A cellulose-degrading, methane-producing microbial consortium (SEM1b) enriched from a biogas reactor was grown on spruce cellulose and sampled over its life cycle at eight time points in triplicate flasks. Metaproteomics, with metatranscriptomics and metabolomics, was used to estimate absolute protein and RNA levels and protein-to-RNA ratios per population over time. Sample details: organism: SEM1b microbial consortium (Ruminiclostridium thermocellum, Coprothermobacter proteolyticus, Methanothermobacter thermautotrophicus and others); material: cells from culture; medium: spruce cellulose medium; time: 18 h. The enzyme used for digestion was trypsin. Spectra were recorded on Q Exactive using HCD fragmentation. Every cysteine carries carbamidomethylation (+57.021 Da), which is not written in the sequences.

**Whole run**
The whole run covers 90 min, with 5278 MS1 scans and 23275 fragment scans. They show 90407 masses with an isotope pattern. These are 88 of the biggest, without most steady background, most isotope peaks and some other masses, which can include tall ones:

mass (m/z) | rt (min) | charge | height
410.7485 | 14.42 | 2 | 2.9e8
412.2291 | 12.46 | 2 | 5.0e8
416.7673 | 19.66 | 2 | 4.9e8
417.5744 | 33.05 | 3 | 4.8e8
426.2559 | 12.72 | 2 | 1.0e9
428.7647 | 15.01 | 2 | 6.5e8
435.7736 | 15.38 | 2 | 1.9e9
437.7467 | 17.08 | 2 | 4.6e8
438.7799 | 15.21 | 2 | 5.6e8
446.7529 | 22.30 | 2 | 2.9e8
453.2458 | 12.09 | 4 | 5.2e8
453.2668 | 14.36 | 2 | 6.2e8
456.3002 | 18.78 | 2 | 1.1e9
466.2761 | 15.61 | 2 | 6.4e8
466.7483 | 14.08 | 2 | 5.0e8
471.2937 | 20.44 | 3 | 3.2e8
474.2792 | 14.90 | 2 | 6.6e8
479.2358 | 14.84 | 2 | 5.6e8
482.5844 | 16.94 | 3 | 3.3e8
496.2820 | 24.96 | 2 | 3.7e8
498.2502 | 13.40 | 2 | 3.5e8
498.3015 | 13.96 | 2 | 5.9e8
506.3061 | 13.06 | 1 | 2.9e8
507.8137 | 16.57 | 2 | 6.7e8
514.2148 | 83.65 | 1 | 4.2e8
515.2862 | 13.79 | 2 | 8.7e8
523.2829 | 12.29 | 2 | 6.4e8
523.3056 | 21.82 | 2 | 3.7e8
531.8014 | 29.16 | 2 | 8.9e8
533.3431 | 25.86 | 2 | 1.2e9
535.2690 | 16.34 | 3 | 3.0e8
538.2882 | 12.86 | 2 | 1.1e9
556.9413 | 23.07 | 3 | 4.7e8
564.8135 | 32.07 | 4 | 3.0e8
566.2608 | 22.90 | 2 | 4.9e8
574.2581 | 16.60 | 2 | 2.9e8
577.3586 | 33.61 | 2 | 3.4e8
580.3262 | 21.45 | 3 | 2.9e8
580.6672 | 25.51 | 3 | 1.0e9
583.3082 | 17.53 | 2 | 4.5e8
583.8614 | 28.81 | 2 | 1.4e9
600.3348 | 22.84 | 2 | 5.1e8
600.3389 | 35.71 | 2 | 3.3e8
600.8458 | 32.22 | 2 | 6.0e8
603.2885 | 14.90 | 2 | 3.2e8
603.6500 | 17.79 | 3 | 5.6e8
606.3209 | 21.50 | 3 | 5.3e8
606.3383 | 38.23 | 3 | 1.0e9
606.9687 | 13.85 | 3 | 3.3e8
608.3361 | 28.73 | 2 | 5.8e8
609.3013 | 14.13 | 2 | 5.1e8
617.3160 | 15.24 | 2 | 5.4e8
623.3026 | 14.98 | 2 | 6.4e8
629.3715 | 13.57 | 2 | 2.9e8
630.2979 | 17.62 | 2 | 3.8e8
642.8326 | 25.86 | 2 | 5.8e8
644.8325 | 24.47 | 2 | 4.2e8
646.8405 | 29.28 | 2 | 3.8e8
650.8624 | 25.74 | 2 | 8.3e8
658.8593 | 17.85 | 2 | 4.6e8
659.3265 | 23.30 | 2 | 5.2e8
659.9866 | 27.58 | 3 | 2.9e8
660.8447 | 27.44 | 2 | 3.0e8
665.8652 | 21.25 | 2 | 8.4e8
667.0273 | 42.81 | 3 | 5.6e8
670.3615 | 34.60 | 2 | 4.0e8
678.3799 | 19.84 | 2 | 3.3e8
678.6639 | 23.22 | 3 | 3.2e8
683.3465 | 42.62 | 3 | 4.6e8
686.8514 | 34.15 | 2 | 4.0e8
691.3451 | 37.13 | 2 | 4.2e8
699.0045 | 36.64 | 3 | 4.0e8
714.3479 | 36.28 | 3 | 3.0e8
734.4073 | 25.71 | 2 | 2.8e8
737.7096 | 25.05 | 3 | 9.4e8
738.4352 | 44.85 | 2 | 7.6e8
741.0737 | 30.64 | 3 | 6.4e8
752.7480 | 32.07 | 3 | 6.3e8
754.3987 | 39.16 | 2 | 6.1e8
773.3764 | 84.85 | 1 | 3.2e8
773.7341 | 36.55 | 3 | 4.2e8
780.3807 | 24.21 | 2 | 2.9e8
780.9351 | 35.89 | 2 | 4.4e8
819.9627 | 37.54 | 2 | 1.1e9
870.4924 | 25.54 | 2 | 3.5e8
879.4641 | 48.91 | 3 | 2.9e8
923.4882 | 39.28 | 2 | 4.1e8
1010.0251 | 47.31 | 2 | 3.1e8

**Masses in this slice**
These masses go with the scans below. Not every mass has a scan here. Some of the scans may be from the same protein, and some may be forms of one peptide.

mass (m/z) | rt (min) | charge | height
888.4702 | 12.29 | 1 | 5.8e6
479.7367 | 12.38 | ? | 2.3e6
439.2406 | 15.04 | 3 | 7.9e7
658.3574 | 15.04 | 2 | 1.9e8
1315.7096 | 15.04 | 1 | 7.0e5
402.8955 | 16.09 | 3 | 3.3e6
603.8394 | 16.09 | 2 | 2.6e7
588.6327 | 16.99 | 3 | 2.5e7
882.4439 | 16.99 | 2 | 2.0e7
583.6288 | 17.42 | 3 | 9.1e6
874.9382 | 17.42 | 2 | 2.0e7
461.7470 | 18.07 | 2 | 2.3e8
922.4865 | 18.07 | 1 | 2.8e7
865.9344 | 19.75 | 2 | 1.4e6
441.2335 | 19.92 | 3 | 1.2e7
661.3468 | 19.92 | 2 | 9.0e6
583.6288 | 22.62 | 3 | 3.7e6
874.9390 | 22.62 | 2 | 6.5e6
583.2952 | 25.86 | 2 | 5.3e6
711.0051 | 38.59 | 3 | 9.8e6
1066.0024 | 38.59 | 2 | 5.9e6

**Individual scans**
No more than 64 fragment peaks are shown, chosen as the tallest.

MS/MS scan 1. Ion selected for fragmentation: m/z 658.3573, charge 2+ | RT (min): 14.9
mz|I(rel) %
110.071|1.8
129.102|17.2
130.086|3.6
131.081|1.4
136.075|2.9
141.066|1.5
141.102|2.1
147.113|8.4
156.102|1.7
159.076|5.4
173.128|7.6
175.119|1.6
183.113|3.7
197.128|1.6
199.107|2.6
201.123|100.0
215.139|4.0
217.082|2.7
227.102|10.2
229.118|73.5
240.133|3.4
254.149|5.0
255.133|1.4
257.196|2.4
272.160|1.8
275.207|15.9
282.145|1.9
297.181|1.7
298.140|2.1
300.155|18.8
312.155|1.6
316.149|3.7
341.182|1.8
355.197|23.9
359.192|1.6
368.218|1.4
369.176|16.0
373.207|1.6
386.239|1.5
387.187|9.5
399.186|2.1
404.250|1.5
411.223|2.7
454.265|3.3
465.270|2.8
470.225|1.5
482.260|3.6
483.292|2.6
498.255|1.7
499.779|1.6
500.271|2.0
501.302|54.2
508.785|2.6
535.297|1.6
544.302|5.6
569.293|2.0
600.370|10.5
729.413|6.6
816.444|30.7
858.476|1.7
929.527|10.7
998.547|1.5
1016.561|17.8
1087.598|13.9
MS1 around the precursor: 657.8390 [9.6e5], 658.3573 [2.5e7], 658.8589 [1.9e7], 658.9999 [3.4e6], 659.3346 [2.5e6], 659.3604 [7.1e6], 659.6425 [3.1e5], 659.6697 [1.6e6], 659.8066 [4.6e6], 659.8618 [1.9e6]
Likeliest peptide: DLASLSEVPEKK (99%)
Source protein: Isocitrate dehydrogenase [NADP] (Cthe_0285, A3DC45, Acetivibrio thermocellus)
Peak annotations: 129.102 -> y1-H2O, 130.086 -> y1-NH3, 131.081 -> int(AS-CO), 141.066 -> int(AS-H2O), 147.113 -> y1, 159.076 -> int(AS), 197.128 -> int(VP), 199.107 -> int(PE-CO), 201.123 -> a2, 217.082 -> int(SE), 227.102 -> int(PE), 229.118 -> b2, 257.196 -> y2-H2O, 272.160 -> a3, 275.207 -> y2, 282.145 -> b3-H2O, 298.140 -> int(SEV-H2O), 300.155 -> b3, 316.149 -> int(SEV), 355.197 -> int(PEK), 359.192 -> a4, 369.176 -> b4-H2O, 386.239 -> y3-H2O, 387.187 -> b4, 404.250 -> y3, 454.265 -> int(VPEK), 465.270 -> y8++, 482.260 -> b5-H2O, 483.292 -> y4-H2O, 499.779 -> y9-H2O++, 500.271 -> b5, 501.302 -> y4, 508.785 -> y9++, 535.297 -> y10-H2O++, 544.302 -> y10++, 569.293 -> b6-H2O, 600.370 -> y5, 729.413 -> y6, 816.444 -> y7, 929.527 -> y8, 998.547 -> y9-H2O, 1016.561 -> y9, 1087.598 -> y10

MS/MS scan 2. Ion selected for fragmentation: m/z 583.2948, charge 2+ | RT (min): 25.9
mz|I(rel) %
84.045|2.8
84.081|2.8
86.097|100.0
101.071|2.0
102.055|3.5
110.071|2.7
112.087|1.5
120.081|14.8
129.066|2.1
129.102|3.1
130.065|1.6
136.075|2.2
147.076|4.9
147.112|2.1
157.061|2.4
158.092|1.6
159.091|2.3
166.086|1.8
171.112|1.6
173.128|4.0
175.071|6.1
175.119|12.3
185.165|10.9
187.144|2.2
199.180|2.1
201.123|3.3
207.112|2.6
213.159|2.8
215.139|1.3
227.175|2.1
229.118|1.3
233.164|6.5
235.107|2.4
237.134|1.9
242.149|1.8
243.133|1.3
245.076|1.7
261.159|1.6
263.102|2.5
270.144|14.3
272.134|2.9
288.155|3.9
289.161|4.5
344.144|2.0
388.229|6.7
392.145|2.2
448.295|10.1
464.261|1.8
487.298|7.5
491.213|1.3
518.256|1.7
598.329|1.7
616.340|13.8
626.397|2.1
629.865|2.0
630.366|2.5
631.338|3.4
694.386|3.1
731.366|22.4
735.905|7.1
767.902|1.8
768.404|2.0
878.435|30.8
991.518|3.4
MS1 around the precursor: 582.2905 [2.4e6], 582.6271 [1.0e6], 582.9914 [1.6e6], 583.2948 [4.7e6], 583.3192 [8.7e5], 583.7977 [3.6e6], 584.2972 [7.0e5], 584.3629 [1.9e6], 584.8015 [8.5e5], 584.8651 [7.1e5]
Likeliest peptide: SSIFDEVVNR (99%)
Source protein: cysteine-S-conjugate beta-lyase (Cthe_2800, A3DJ70, Acetivibrio thermocellus)
Peak annotations: 84.045 -> imm E-H2O, 86.097 -> imm L/I, 102.055 -> imm E, 112.087 -> imm R-NH3, 120.081 -> imm F, 147.076 -> a2, 157.061 -> b2-H2O, 158.092 -> y1-NH3, 173.128 -> int(SI-CO), 175.071 -> b2, 175.119 -> y1, 201.123 -> int(SI), 229.118 -> int(EV), 233.164 -> int(IF-CO), 235.107 -> int(FD-CO), 245.076 -> int(DE), 261.159 -> int(IF), 263.102 -> int(FD), 270.144 -> b3-H2O, 272.134 -> y2-NH3, 288.155 -> b3, 289.161 -> y2, 344.144 -> int(DEV), 388.229 -> y3, 392.145 -> int(FDE), 487.298 -> y4, 491.213 -> int(FDEV), 598.329 -> y5-H2O, 616.340 -> y5, 731.366 -> y6, 878.435 -> y7, 991.518 -> y8

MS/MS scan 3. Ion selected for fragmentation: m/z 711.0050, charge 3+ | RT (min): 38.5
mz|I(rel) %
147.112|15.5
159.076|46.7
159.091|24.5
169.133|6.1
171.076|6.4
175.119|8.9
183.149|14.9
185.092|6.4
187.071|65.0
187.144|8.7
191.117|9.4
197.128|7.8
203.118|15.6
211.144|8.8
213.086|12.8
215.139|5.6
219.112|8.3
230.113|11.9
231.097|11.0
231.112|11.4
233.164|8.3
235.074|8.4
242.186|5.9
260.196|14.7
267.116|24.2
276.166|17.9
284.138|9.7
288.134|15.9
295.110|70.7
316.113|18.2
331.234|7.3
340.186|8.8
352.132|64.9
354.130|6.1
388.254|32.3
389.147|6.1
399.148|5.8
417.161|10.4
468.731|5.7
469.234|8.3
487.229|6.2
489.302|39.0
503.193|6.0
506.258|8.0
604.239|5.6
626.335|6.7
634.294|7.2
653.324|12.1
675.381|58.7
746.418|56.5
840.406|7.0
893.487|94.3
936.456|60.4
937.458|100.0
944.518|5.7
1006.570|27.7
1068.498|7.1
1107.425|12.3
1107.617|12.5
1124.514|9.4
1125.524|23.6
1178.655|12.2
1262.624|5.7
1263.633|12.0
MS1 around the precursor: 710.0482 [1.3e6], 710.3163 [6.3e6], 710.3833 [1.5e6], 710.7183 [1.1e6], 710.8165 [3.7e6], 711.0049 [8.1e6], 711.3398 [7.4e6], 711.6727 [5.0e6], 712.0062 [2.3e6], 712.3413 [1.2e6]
Likeliest peptide: GEETSTNSM(+15.99)ATIFAWTGALK (99%)
Source protein: Isocitrate dehydrogenase [NADP] (Cthe_0285, A3DC45, Acetivibrio thermocellus)
Peak annotations: 147.112 -> y1, 159.076 -> a2, 159.091 -> imm W, 187.071 -> b2, 187.144 -> int(TI-CO), 191.117 -> int(FA-CO), 197.128 -> int(TI-H2O), 213.086 -> int(ET-H2O), 215.139 -> int(TI), 219.112 -> int(FA), 230.113 -> int(TGA), 231.097 -> int(ET), 235.074 -> int(SM(+15.99)), 242.186 -> y2-H2O, 260.196 -> y2, 288.134 -> int(WT), 316.113 -> b3, 331.234 -> y3, 388.254 -> y4, 399.148 -> b4-H2O, 417.161 -> b4, 489.302 -> y5, 675.381 -> y6, 746.418 -> y7, 893.487 -> y8, 1006.570 -> y9, 1107.425 -> b11-H2O, 1107.617 -> y10, 1178.655 -> y11
Probably co-isolated: M(+15.99)FGMPWFTETR, charge 2, m/z 709.81; its peaks: 175.119 -> y1, 276.166 -> y2, 295.110 -> b2, 352.132 -> b3, 506.258 -> y4, 653.324 -> y5, 936.456 -> y7, 1124.514 -> y9

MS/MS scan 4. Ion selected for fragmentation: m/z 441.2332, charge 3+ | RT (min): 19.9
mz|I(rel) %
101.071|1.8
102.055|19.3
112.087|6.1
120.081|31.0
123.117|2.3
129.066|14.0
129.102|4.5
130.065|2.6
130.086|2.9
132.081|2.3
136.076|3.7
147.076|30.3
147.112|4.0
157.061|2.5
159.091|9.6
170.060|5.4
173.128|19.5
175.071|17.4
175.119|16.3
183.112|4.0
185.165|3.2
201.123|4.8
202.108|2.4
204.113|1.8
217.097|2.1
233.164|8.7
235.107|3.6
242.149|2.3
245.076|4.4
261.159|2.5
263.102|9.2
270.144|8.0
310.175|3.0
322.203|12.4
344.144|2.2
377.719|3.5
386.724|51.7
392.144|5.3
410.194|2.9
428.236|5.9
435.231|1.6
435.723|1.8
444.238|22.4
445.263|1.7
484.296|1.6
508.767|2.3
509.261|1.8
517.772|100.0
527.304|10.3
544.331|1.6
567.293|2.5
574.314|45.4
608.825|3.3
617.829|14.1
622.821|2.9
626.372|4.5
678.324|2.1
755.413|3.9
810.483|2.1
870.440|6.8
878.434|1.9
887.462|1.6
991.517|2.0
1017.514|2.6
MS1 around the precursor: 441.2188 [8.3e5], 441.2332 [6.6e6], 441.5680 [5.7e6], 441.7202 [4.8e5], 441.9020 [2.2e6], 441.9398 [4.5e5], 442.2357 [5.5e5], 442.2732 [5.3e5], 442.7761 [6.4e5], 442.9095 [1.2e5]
Relative to scan 2, this peptide measures about 156.10 Da heavier. Shared peaks include scan 2's b2 and y1. Moved by the same mass: scan 2's y2 to 445.263 (y3 here), y3 to 544.331 (y4 here), y6 to 887.462 (y7 here).
Likeliest peptide: SSIFDEVVNRR (99%)
Source protein: cysteine-S-conjugate beta-lyase (Cthe_2800, A3DJ70, Acetivibrio thermocellus)
Peak annotations: 102.055 -> imm E, 112.087 -> imm R-NH3, 120.081 -> imm F, 147.076 -> a2, 157.061 -> b2-H2O, 173.128 -> int(SI-CO), 175.071 -> b2, 175.119 -> y1, 183.112 -> int(SI-H2O), 201.123 -> int(SI), 233.164 -> int(IF-CO), 235.107 -> int(FD-CO), 245.076 -> int(DE), 261.159 -> int(IF), 263.102 -> int(FD), 270.144 -> b3-H2O, 322.203 -> y5++, 344.144 -> int(DEV), 377.719 -> y6-H2O++, 386.724 -> y6++, 392.144 -> int(FDE), 428.236 -> y3-NH3, 435.723 -> y7-NH3++, 444.238 -> y7++, 445.263 -> y3, 508.767 -> y8-H2O++, 509.261 -> y8-NH3++, 517.772 -> y8++, 527.304 -> y4-NH3, 544.331 -> y4, 574.314 -> y9++, 608.825 -> y10-H2O++, 617.829 -> y10++, 626.372 -> y5-NH3, 755.413 -> y6-NH3, 870.440 -> y7-NH3, 887.462 -> y7, 1017.514 -> y8-NH3

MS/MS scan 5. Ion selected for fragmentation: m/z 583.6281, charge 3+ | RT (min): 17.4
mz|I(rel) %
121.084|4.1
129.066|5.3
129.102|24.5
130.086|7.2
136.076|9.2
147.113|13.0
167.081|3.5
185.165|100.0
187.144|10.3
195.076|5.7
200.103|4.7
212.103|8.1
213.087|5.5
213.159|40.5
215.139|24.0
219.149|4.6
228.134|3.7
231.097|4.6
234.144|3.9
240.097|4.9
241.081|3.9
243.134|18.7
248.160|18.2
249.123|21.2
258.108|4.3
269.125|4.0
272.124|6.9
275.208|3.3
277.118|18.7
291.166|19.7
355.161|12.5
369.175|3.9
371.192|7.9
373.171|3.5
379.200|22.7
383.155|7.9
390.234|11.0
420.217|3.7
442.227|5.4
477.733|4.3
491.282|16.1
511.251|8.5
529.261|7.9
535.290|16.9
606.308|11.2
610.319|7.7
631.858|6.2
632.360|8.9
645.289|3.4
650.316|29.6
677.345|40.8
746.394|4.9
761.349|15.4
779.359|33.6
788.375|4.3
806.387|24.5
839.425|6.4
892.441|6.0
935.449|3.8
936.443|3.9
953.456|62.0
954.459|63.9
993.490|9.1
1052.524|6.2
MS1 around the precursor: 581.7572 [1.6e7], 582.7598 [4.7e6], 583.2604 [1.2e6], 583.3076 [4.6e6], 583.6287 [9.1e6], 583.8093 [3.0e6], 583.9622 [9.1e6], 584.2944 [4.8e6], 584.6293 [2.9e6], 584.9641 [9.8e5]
Likeliest peptide: LEQASVQTIEN(+0.98)GVMTK (99%)
Source protein: Isocitrate dehydrogenase [NADP] (Cthe_0285, A3DC45, Acetivibrio thermocellus)
Peak annotations: 129.102 -> y1-H2O, 130.086 -> y1-NH3, 147.113 -> y1, 215.139 -> a2, 243.134 -> b2, 248.160 -> y2, 272.124 -> int(N(+0.98)GV), 371.192 -> b3, 379.200 -> y3, 442.227 -> b4, 511.251 -> b5-H2O, 529.261 -> b5, 535.290 -> y5, 610.319 -> b6-H2O, 650.316 -> y6, 761.349 -> y7-H2O, 779.359 -> y7, 839.425 -> b8-H2O, 892.441 -> y8, 993.490 -> y9

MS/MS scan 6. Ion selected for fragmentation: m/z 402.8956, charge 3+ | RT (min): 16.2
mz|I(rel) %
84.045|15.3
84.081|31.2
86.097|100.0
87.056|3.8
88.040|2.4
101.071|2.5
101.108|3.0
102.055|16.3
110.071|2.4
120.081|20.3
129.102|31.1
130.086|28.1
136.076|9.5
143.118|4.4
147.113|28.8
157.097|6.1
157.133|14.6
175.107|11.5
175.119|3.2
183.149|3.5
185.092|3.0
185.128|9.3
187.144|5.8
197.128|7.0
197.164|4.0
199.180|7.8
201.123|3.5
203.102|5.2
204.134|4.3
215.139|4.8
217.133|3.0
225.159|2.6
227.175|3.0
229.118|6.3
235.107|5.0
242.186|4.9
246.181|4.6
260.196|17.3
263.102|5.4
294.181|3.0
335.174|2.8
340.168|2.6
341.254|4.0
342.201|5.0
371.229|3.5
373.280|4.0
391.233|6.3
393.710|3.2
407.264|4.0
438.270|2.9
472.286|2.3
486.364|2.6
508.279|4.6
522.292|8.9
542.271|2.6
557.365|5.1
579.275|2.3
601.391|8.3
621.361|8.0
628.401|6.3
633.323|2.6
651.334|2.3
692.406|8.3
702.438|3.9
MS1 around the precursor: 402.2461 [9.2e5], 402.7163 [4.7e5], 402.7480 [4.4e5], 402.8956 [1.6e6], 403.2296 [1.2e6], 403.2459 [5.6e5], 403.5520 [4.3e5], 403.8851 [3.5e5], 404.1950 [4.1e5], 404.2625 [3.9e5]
Likeliest peptide: KIVNTEDFLK (99%)
Source protein: Isocitrate dehydrogenase [NADP] (Cthe_0285, A3DC45, Acetivibrio thermocellus)
Peak annotations: 84.045 -> imm E-H2O, 84.081 -> imm K-NH3, 86.097 -> imm L/I, 87.056 -> imm N, 88.040 -> imm D, 101.108 -> a1, 102.055 -> imm E, 120.081 -> imm F, 129.102 -> y1-H2O, 130.086 -> y1-NH3, 147.113 -> y1, 204.134 -> y3++, 225.159 -> b2-NH3, 235.107 -> int(DF-CO), 242.186 -> b2, 260.196 -> y2, 263.102 -> int(DF), 341.254 -> b3, 407.264 -> y3, 438.270 -> b4-NH3, 522.292 -> y4, 633.323 -> y5-H2O, 651.334 -> y5

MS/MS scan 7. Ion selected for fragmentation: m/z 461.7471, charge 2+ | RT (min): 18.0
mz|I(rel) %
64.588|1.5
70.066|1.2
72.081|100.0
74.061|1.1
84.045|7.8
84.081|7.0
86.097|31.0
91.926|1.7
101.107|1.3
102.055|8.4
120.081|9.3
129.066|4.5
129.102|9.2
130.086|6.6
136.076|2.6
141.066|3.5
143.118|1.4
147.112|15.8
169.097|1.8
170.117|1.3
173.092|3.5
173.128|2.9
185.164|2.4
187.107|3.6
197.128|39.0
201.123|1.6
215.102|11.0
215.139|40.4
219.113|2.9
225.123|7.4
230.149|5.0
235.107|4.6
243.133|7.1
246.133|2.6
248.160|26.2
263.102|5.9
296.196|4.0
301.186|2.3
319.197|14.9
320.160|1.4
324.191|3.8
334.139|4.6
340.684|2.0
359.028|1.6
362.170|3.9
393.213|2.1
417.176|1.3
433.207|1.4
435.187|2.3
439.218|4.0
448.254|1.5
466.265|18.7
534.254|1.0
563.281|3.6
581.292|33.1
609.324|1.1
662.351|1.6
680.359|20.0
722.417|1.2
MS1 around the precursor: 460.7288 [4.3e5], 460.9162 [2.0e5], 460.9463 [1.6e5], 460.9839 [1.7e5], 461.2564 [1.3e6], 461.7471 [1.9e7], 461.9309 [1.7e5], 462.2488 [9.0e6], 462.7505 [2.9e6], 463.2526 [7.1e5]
Likeliest peptide: ELVDFATK (99%)
Source protein: Isocitrate dehydrogenase [NADP] (Cthe_0285, A3DC45, Acetivibrio thermocellus)
Peak annotations: 72.081 -> imm V, 74.061 -> imm T, 84.045 -> imm E-H2O, 84.081 -> imm K-NH3, 86.097 -> imm L/I, 101.107 -> imm K, 102.055 -> a1, 120.081 -> imm F, 129.102 -> y1-H2O, 130.086 -> y1-NH3, 147.112 -> y1, 173.092 -> int(AT), 187.107 -> int(VD-CO), 215.102 -> int(VD), 215.139 -> a2, 219.113 -> int(FA), 225.123 -> b2-H2O, 230.149 -> y2-H2O, 235.107 -> int(DF-CO), 243.133 -> b2, 248.160 -> y2, 263.102 -> int(DF), 301.186 -> y3-H2O, 319.197 -> y3, 320.160 -> int(FAT), 324.191 -> b3-H2O, 334.139 -> int(DFA), 340.684 -> y6++, 362.170 -> int(VDF), 433.207 -> int(VDFA), 435.187 -> int(DFAT), 439.218 -> b4-H2O, 448.254 -> y4-H2O, 466.265 -> y4, 563.281 -> y5-H2O, 581.292 -> y5, 662.351 -> y6-H2O, 680.359 -> y6

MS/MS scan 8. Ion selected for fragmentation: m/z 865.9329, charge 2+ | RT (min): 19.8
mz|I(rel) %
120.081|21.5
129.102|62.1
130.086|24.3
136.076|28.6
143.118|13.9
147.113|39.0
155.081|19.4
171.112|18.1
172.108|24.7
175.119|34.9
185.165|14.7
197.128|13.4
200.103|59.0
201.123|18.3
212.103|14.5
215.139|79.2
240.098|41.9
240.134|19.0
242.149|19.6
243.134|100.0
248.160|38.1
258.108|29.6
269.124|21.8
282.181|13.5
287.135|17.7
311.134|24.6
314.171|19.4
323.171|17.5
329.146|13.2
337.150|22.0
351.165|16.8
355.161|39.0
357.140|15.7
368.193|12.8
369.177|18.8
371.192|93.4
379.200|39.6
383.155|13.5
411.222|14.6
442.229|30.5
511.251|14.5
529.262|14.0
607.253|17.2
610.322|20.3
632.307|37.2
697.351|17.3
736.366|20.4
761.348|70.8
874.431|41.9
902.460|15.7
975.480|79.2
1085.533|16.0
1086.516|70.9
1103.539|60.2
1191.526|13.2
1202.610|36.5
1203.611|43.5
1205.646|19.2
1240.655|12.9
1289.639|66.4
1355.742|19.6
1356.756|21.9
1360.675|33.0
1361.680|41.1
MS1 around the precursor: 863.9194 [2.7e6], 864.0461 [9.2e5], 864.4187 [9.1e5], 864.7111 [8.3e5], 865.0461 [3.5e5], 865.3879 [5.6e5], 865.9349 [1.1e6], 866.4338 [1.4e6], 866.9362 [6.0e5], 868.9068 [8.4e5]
Relative to scan 5, this peptide measures about 18.01 Da lighter. The peaks in common include scan 5's b2, b3, b4, b5, y1, y2 and y3. Moved by the same mass: that scan's y6 to 632.307, y7 to 761.348, y8 to 874.431, y9 to 975.480.
Likeliest peptide: LEQASVQTIEN(-17.03)GVMTK (70%)
Source protein: Isocitrate dehydrogenase [NADP] (Cthe_0285, A3DC45, Acetivibrio thermocellus), if the peptide is right
Peak annotations: 129.102 -> y1-H2O, 130.086 -> y1-NH3, 147.113 -> y1, 172.108 -> int(QA-CO), 200.103 -> int(QA), 215.139 -> a2, 240.098 -> int(EQ-H2O), 243.134 -> b2, 248.160 -> y2, 258.108 -> int(EQ), 269.124 -> int(QAS-H2O), 287.135 -> int(QAS), 311.134 -> int(EQA-H2O), 329.146 -> int(EQA), 371.192 -> b3, 379.200 -> y3, 383.155 -> int(EN(-17.03)GV), 442.229 -> b4, 511.251 -> b5-H2O, 529.262 -> b5, 610.322 -> b6-H2O, 632.307 -> y6, 761.348 -> y7, 874.431 -> y8, 975.480 -> y9, 1085.533 -> y10-H2O, 1086.516 -> y10-NH3, 1103.539 -> y10, 1202.610 -> y11, 1203.611 -> y11 isotope, 1289.639 -> y12, 1360.675 -> y13, 1361.680 -> y13 isotope

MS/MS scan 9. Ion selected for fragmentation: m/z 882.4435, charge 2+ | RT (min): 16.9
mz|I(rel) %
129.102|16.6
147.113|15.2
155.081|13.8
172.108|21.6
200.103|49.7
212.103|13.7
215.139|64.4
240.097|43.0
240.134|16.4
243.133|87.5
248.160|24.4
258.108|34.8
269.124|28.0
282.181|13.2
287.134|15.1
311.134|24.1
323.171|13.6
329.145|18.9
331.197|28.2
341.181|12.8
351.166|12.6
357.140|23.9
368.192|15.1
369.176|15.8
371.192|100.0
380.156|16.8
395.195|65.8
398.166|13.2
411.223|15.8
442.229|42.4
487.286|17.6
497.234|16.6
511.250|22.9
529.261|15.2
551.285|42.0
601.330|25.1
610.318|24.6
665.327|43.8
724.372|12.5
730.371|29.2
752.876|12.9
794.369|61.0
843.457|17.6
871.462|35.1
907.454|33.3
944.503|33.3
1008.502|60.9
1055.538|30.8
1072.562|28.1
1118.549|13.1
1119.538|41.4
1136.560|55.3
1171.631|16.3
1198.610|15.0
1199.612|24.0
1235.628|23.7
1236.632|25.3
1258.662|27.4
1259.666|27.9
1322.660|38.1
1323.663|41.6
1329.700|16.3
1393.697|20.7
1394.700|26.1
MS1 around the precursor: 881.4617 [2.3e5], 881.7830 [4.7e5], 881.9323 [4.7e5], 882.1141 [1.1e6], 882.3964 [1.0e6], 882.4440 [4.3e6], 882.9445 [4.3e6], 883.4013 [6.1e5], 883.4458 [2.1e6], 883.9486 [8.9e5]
Compared with scan 5, this peptide measures about 15.01 Da heavier. The peaks in common include scan 5's b2, b3, b4, b5, y1 and y2. Shifted by that mass: that scan's y6 to 665.327, y7 to 794.369, y8 to 907.454, y9 to 1008.502.
Likeliest peptide: LEQASVQTIENGVM(+15.99)TK (99%)
Source protein: Isocitrate dehydrogenase [NADP] (Cthe_0285, A3DC45, Acetivibrio thermocellus)
Peak annotations: 129.102 -> y1-H2O, 147.113 -> y1, 172.108 -> int(QA-CO), 200.103 -> int(QA), 215.139 -> a2, 240.097 -> int(EQ-H2O), 243.133 -> b2, 248.160 -> y2, 258.108 -> int(EQ), 269.124 -> int(QAS-H2O), 287.134 -> int(QAS), 311.134 -> int(EQA-H2O), 329.145 -> int(EQA), 331.197 -> y3-CH4SO, 371.192 -> b3, 395.195 -> y3, 442.229 -> b4, 487.286 -> y5-CH4SO, 511.250 -> b5-H2O, 529.261 -> b5, 551.285 -> y5, 601.330 -> y6-CH4SO, 610.318 -> b6-H2O, 665.327 -> y6, 730.371 -> y7-CH4SO, 794.369 -> y7, 843.457 -> y8-CH4SO, 907.454 -> y8, 944.503 -> y9-CH4SO, 1008.502 -> y9, 1072.562 -> y10-CH4SO, 1118.549 -> y10-H2O, 1119.538 -> y10-NH3, 1136.560 -> y10, 1171.631 -> y11-CH4SO, 1235.628 -> y11, 1236.632 -> y11 isotope, 1258.662 -> y12-CH4SO, 1259.666 -> y12-CH4SO isotope, 1322.660 -> y12, 1323.663 -> y12 isotope, 1329.700 -> y13-CH4SO, 1393.697 -> y13, 1394.700 -> y13 isotope

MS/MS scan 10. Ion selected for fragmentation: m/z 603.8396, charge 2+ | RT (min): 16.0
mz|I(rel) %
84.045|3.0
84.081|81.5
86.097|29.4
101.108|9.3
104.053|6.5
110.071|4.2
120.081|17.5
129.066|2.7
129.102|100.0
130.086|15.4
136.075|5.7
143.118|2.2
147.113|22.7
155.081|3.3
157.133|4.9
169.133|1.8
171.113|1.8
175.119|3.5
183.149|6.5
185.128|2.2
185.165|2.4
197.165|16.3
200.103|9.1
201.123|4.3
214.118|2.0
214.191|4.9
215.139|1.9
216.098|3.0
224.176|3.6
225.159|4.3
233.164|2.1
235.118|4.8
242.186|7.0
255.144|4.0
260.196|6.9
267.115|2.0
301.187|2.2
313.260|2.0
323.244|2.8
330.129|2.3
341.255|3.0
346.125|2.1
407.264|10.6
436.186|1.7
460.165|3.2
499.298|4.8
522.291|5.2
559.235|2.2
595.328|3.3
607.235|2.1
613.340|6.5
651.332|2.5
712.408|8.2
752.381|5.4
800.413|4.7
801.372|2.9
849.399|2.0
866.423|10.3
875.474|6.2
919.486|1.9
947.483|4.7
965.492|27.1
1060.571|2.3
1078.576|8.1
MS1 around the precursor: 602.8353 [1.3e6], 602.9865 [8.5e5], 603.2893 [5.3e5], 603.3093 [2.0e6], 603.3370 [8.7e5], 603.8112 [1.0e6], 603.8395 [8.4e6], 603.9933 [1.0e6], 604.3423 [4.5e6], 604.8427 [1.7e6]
The same neutral mass as scan 6, at another charge and at about the same time. The peaks in common include that scan's b2, b3, y1, y2, y3, y4 and y5.
Likeliest peptide: KIVNTEDFLK (99%)
Source protein: Isocitrate dehydrogenase [NADP] (Cthe_0285, A3DC45, Acetivibrio thermocellus)
Peak annotations: 84.045 -> imm E-H2O, 84.081 -> imm K-NH3, 86.097 -> imm L/I, 101.108 -> a1, 120.081 -> imm F, 129.102 -> y1-H2O, 130.086 -> y1-NH3, 147.113 -> y1, 214.191 -> a2, 224.176 -> b2-H2O, 225.159 -> b2-NH3, 242.186 -> b2, 260.196 -> y2, 313.260 -> a3, 323.244 -> b3-H2O, 341.255 -> b3, 346.125 -> int(TED), 407.264 -> y3, 460.165 -> int(NTED), 522.291 -> y4, 595.328 -> precursor-NH3++, 651.332 -> y5, 752.381 -> y6, 800.413 -> b7, 849.399 -> y7-NH3, 866.423 -> y7, 919.486 -> a8, 947.483 -> b8, 965.492 -> y8, 1060.571 -> b9, 1078.576 -> y9
Probably co-isolated: AGAMYVNPNLR, charge 2, m/z 603.31; its peaks: 129.066 -> b2, 175.119 -> y1, 200.103 -> b3, 499.298 -> y4, 613.340 -> y5, 712.408 -> y6, 875.474 -> y7

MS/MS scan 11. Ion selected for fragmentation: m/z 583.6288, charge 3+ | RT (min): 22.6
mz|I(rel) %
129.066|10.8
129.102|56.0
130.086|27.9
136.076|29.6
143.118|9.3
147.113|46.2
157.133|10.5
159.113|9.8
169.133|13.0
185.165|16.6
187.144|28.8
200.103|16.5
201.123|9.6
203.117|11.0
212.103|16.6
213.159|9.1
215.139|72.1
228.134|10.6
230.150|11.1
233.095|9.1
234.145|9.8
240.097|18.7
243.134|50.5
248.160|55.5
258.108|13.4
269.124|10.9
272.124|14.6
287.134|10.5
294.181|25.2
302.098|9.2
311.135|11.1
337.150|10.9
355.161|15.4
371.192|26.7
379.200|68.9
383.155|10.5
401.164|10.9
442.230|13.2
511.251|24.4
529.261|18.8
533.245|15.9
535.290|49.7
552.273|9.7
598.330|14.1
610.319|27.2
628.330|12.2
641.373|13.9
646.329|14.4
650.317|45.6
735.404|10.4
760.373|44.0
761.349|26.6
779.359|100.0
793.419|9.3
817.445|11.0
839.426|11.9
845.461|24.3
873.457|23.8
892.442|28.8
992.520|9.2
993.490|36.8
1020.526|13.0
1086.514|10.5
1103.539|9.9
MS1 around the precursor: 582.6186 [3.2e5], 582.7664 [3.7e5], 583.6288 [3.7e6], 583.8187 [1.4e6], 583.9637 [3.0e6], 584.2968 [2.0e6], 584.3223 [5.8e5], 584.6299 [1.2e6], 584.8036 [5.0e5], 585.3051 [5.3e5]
Same precursor as scan 5, but 5 min later. Shared peaks include that scan's y1, y2, y3, y5, y6, y7, y8 and y9.
Likeliest peptide: LEQASVQTIEN(+0.98)GVMTK (99%)
Source protein: Isocitrate dehydrogenase [NADP] (Cthe_0285, A3DC45, Acetivibrio thermocellus)
Peak annotations: 129.102 -> y1-H2O, 130.086 -> y1-NH3, 147.113 -> y1, 200.103 -> int(QA), 215.139 -> a2, 228.134 -> int(VQ), 230.150 -> y2-H2O, 233.095 -> int(MT), 240.097 -> int(EQ-H2O), 243.134 -> b2, 248.160 -> y2, 258.108 -> int(EQ), 269.124 -> int(QAS-H2O), 272.124 -> int(N(+0.98)GV), 287.134 -> int(QAS), 302.098 -> int(EN(+0.98)G), 371.192 -> b3, 379.200 -> y3, 401.164 -> int(EN(+0.98)GV), 442.230 -> b4, 511.251 -> b5-H2O, 529.261 -> b5, 535.290 -> y5, 552.273 -> y10-H2O++, 610.319 -> b6-H2O, 628.330 -> b6, 650.317 -> y6, 761.349 -> y7-H2O, 779.359 -> y7, 839.426 -> b8-H2O, 892.442 -> y8, 993.490 -> y9, 1103.539 -> y10-H2O

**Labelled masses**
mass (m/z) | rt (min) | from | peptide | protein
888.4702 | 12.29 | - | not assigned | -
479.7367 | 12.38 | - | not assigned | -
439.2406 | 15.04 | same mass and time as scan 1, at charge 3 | DLASLSEVPEKK | Isocitrate dehydrogenase [NADP] (A3DC45)
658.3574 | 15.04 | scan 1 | DLASLSEVPEKK | Isocitrate dehydrogenase [NADP] (A3DC45)
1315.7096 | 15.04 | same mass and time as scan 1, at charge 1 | DLASLSEVPEKK | Isocitrate dehydrogenase [NADP] (A3DC45)
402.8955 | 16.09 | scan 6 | KIVNTEDFLK | Isocitrate dehydrogenase [NADP] (A3DC45)
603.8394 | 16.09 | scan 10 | KIVNTEDFLK | Isocitrate dehydrogenase [NADP] (A3DC45)
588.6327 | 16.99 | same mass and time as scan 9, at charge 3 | LEQASVQTIENGVM(+15.99)TK | Isocitrate dehydrogenase [NADP] (A3DC45)
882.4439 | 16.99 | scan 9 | LEQASVQTIENGVM(+15.99)TK | Isocitrate dehydrogenase [NADP] (A3DC45)
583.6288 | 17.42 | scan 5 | LEQASVQTIEN(+0.98)GVMTK | Isocitrate dehydrogenase [NADP] (A3DC45)
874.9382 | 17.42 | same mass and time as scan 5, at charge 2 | LEQASVQTIEN(+0.98)GVMTK | Isocitrate dehydrogenase [NADP] (A3DC45)
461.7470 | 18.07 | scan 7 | ELVDFATK | Isocitrate dehydrogenase [NADP] (A3DC45)
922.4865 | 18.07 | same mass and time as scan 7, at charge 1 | ELVDFATK | Isocitrate dehydrogenase [NADP] (A3DC45)
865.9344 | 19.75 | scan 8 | LEQASVQTIEN(-17.03)GVMTK (uncertain) | Isocitrate dehydrogenase [NADP] (A3DC45), if the peptide is right
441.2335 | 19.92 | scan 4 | SSIFDEVVNRR | cysteine-S-conjugate beta-lyase (A3DJ70)
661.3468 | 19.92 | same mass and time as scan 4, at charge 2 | SSIFDEVVNRR | cysteine-S-conjugate beta-lyase (A3DJ70)
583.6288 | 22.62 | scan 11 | LEQASVQTIEN(+0.98)GVMTK | Isocitrate dehydrogenase [NADP] (A3DC45)
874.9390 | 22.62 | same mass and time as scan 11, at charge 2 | LEQASVQTIEN(+0.98)GVMTK | Isocitrate dehydrogenase [NADP] (A3DC45)
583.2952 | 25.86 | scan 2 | SSIFDEVVNR | cysteine-S-conjugate beta-lyase (A3DJ70)
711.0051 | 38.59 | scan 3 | GEETSTNSM(+15.99)ATIFAWTGALK | Isocitrate dehydrogenase [NADP] (A3DC45)
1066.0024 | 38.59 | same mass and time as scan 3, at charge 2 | GEETSTNSM(+15.99)ATIFAWTGALK | Isocitrate dehydrogenase [NADP] (A3DC45)

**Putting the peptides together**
- Scans 1, 3, 5, 6, 7, 9, 10 and 11: 5 peptides of Isocitrate dehydrogenase [NADP] (Cthe_0285, A3DC45, Acetivibrio thermocellus). These scans cover residues 319-338 and 348-392 of its 402 residues. Scan 8 may belong here too.
- Scans 2 and 4: 2 peptides of cysteine-S-conjugate beta-lyase (Cthe_2800, A3DJ70, Acetivibrio thermocellus). These scans cover residues 2-12 of its 393 residues.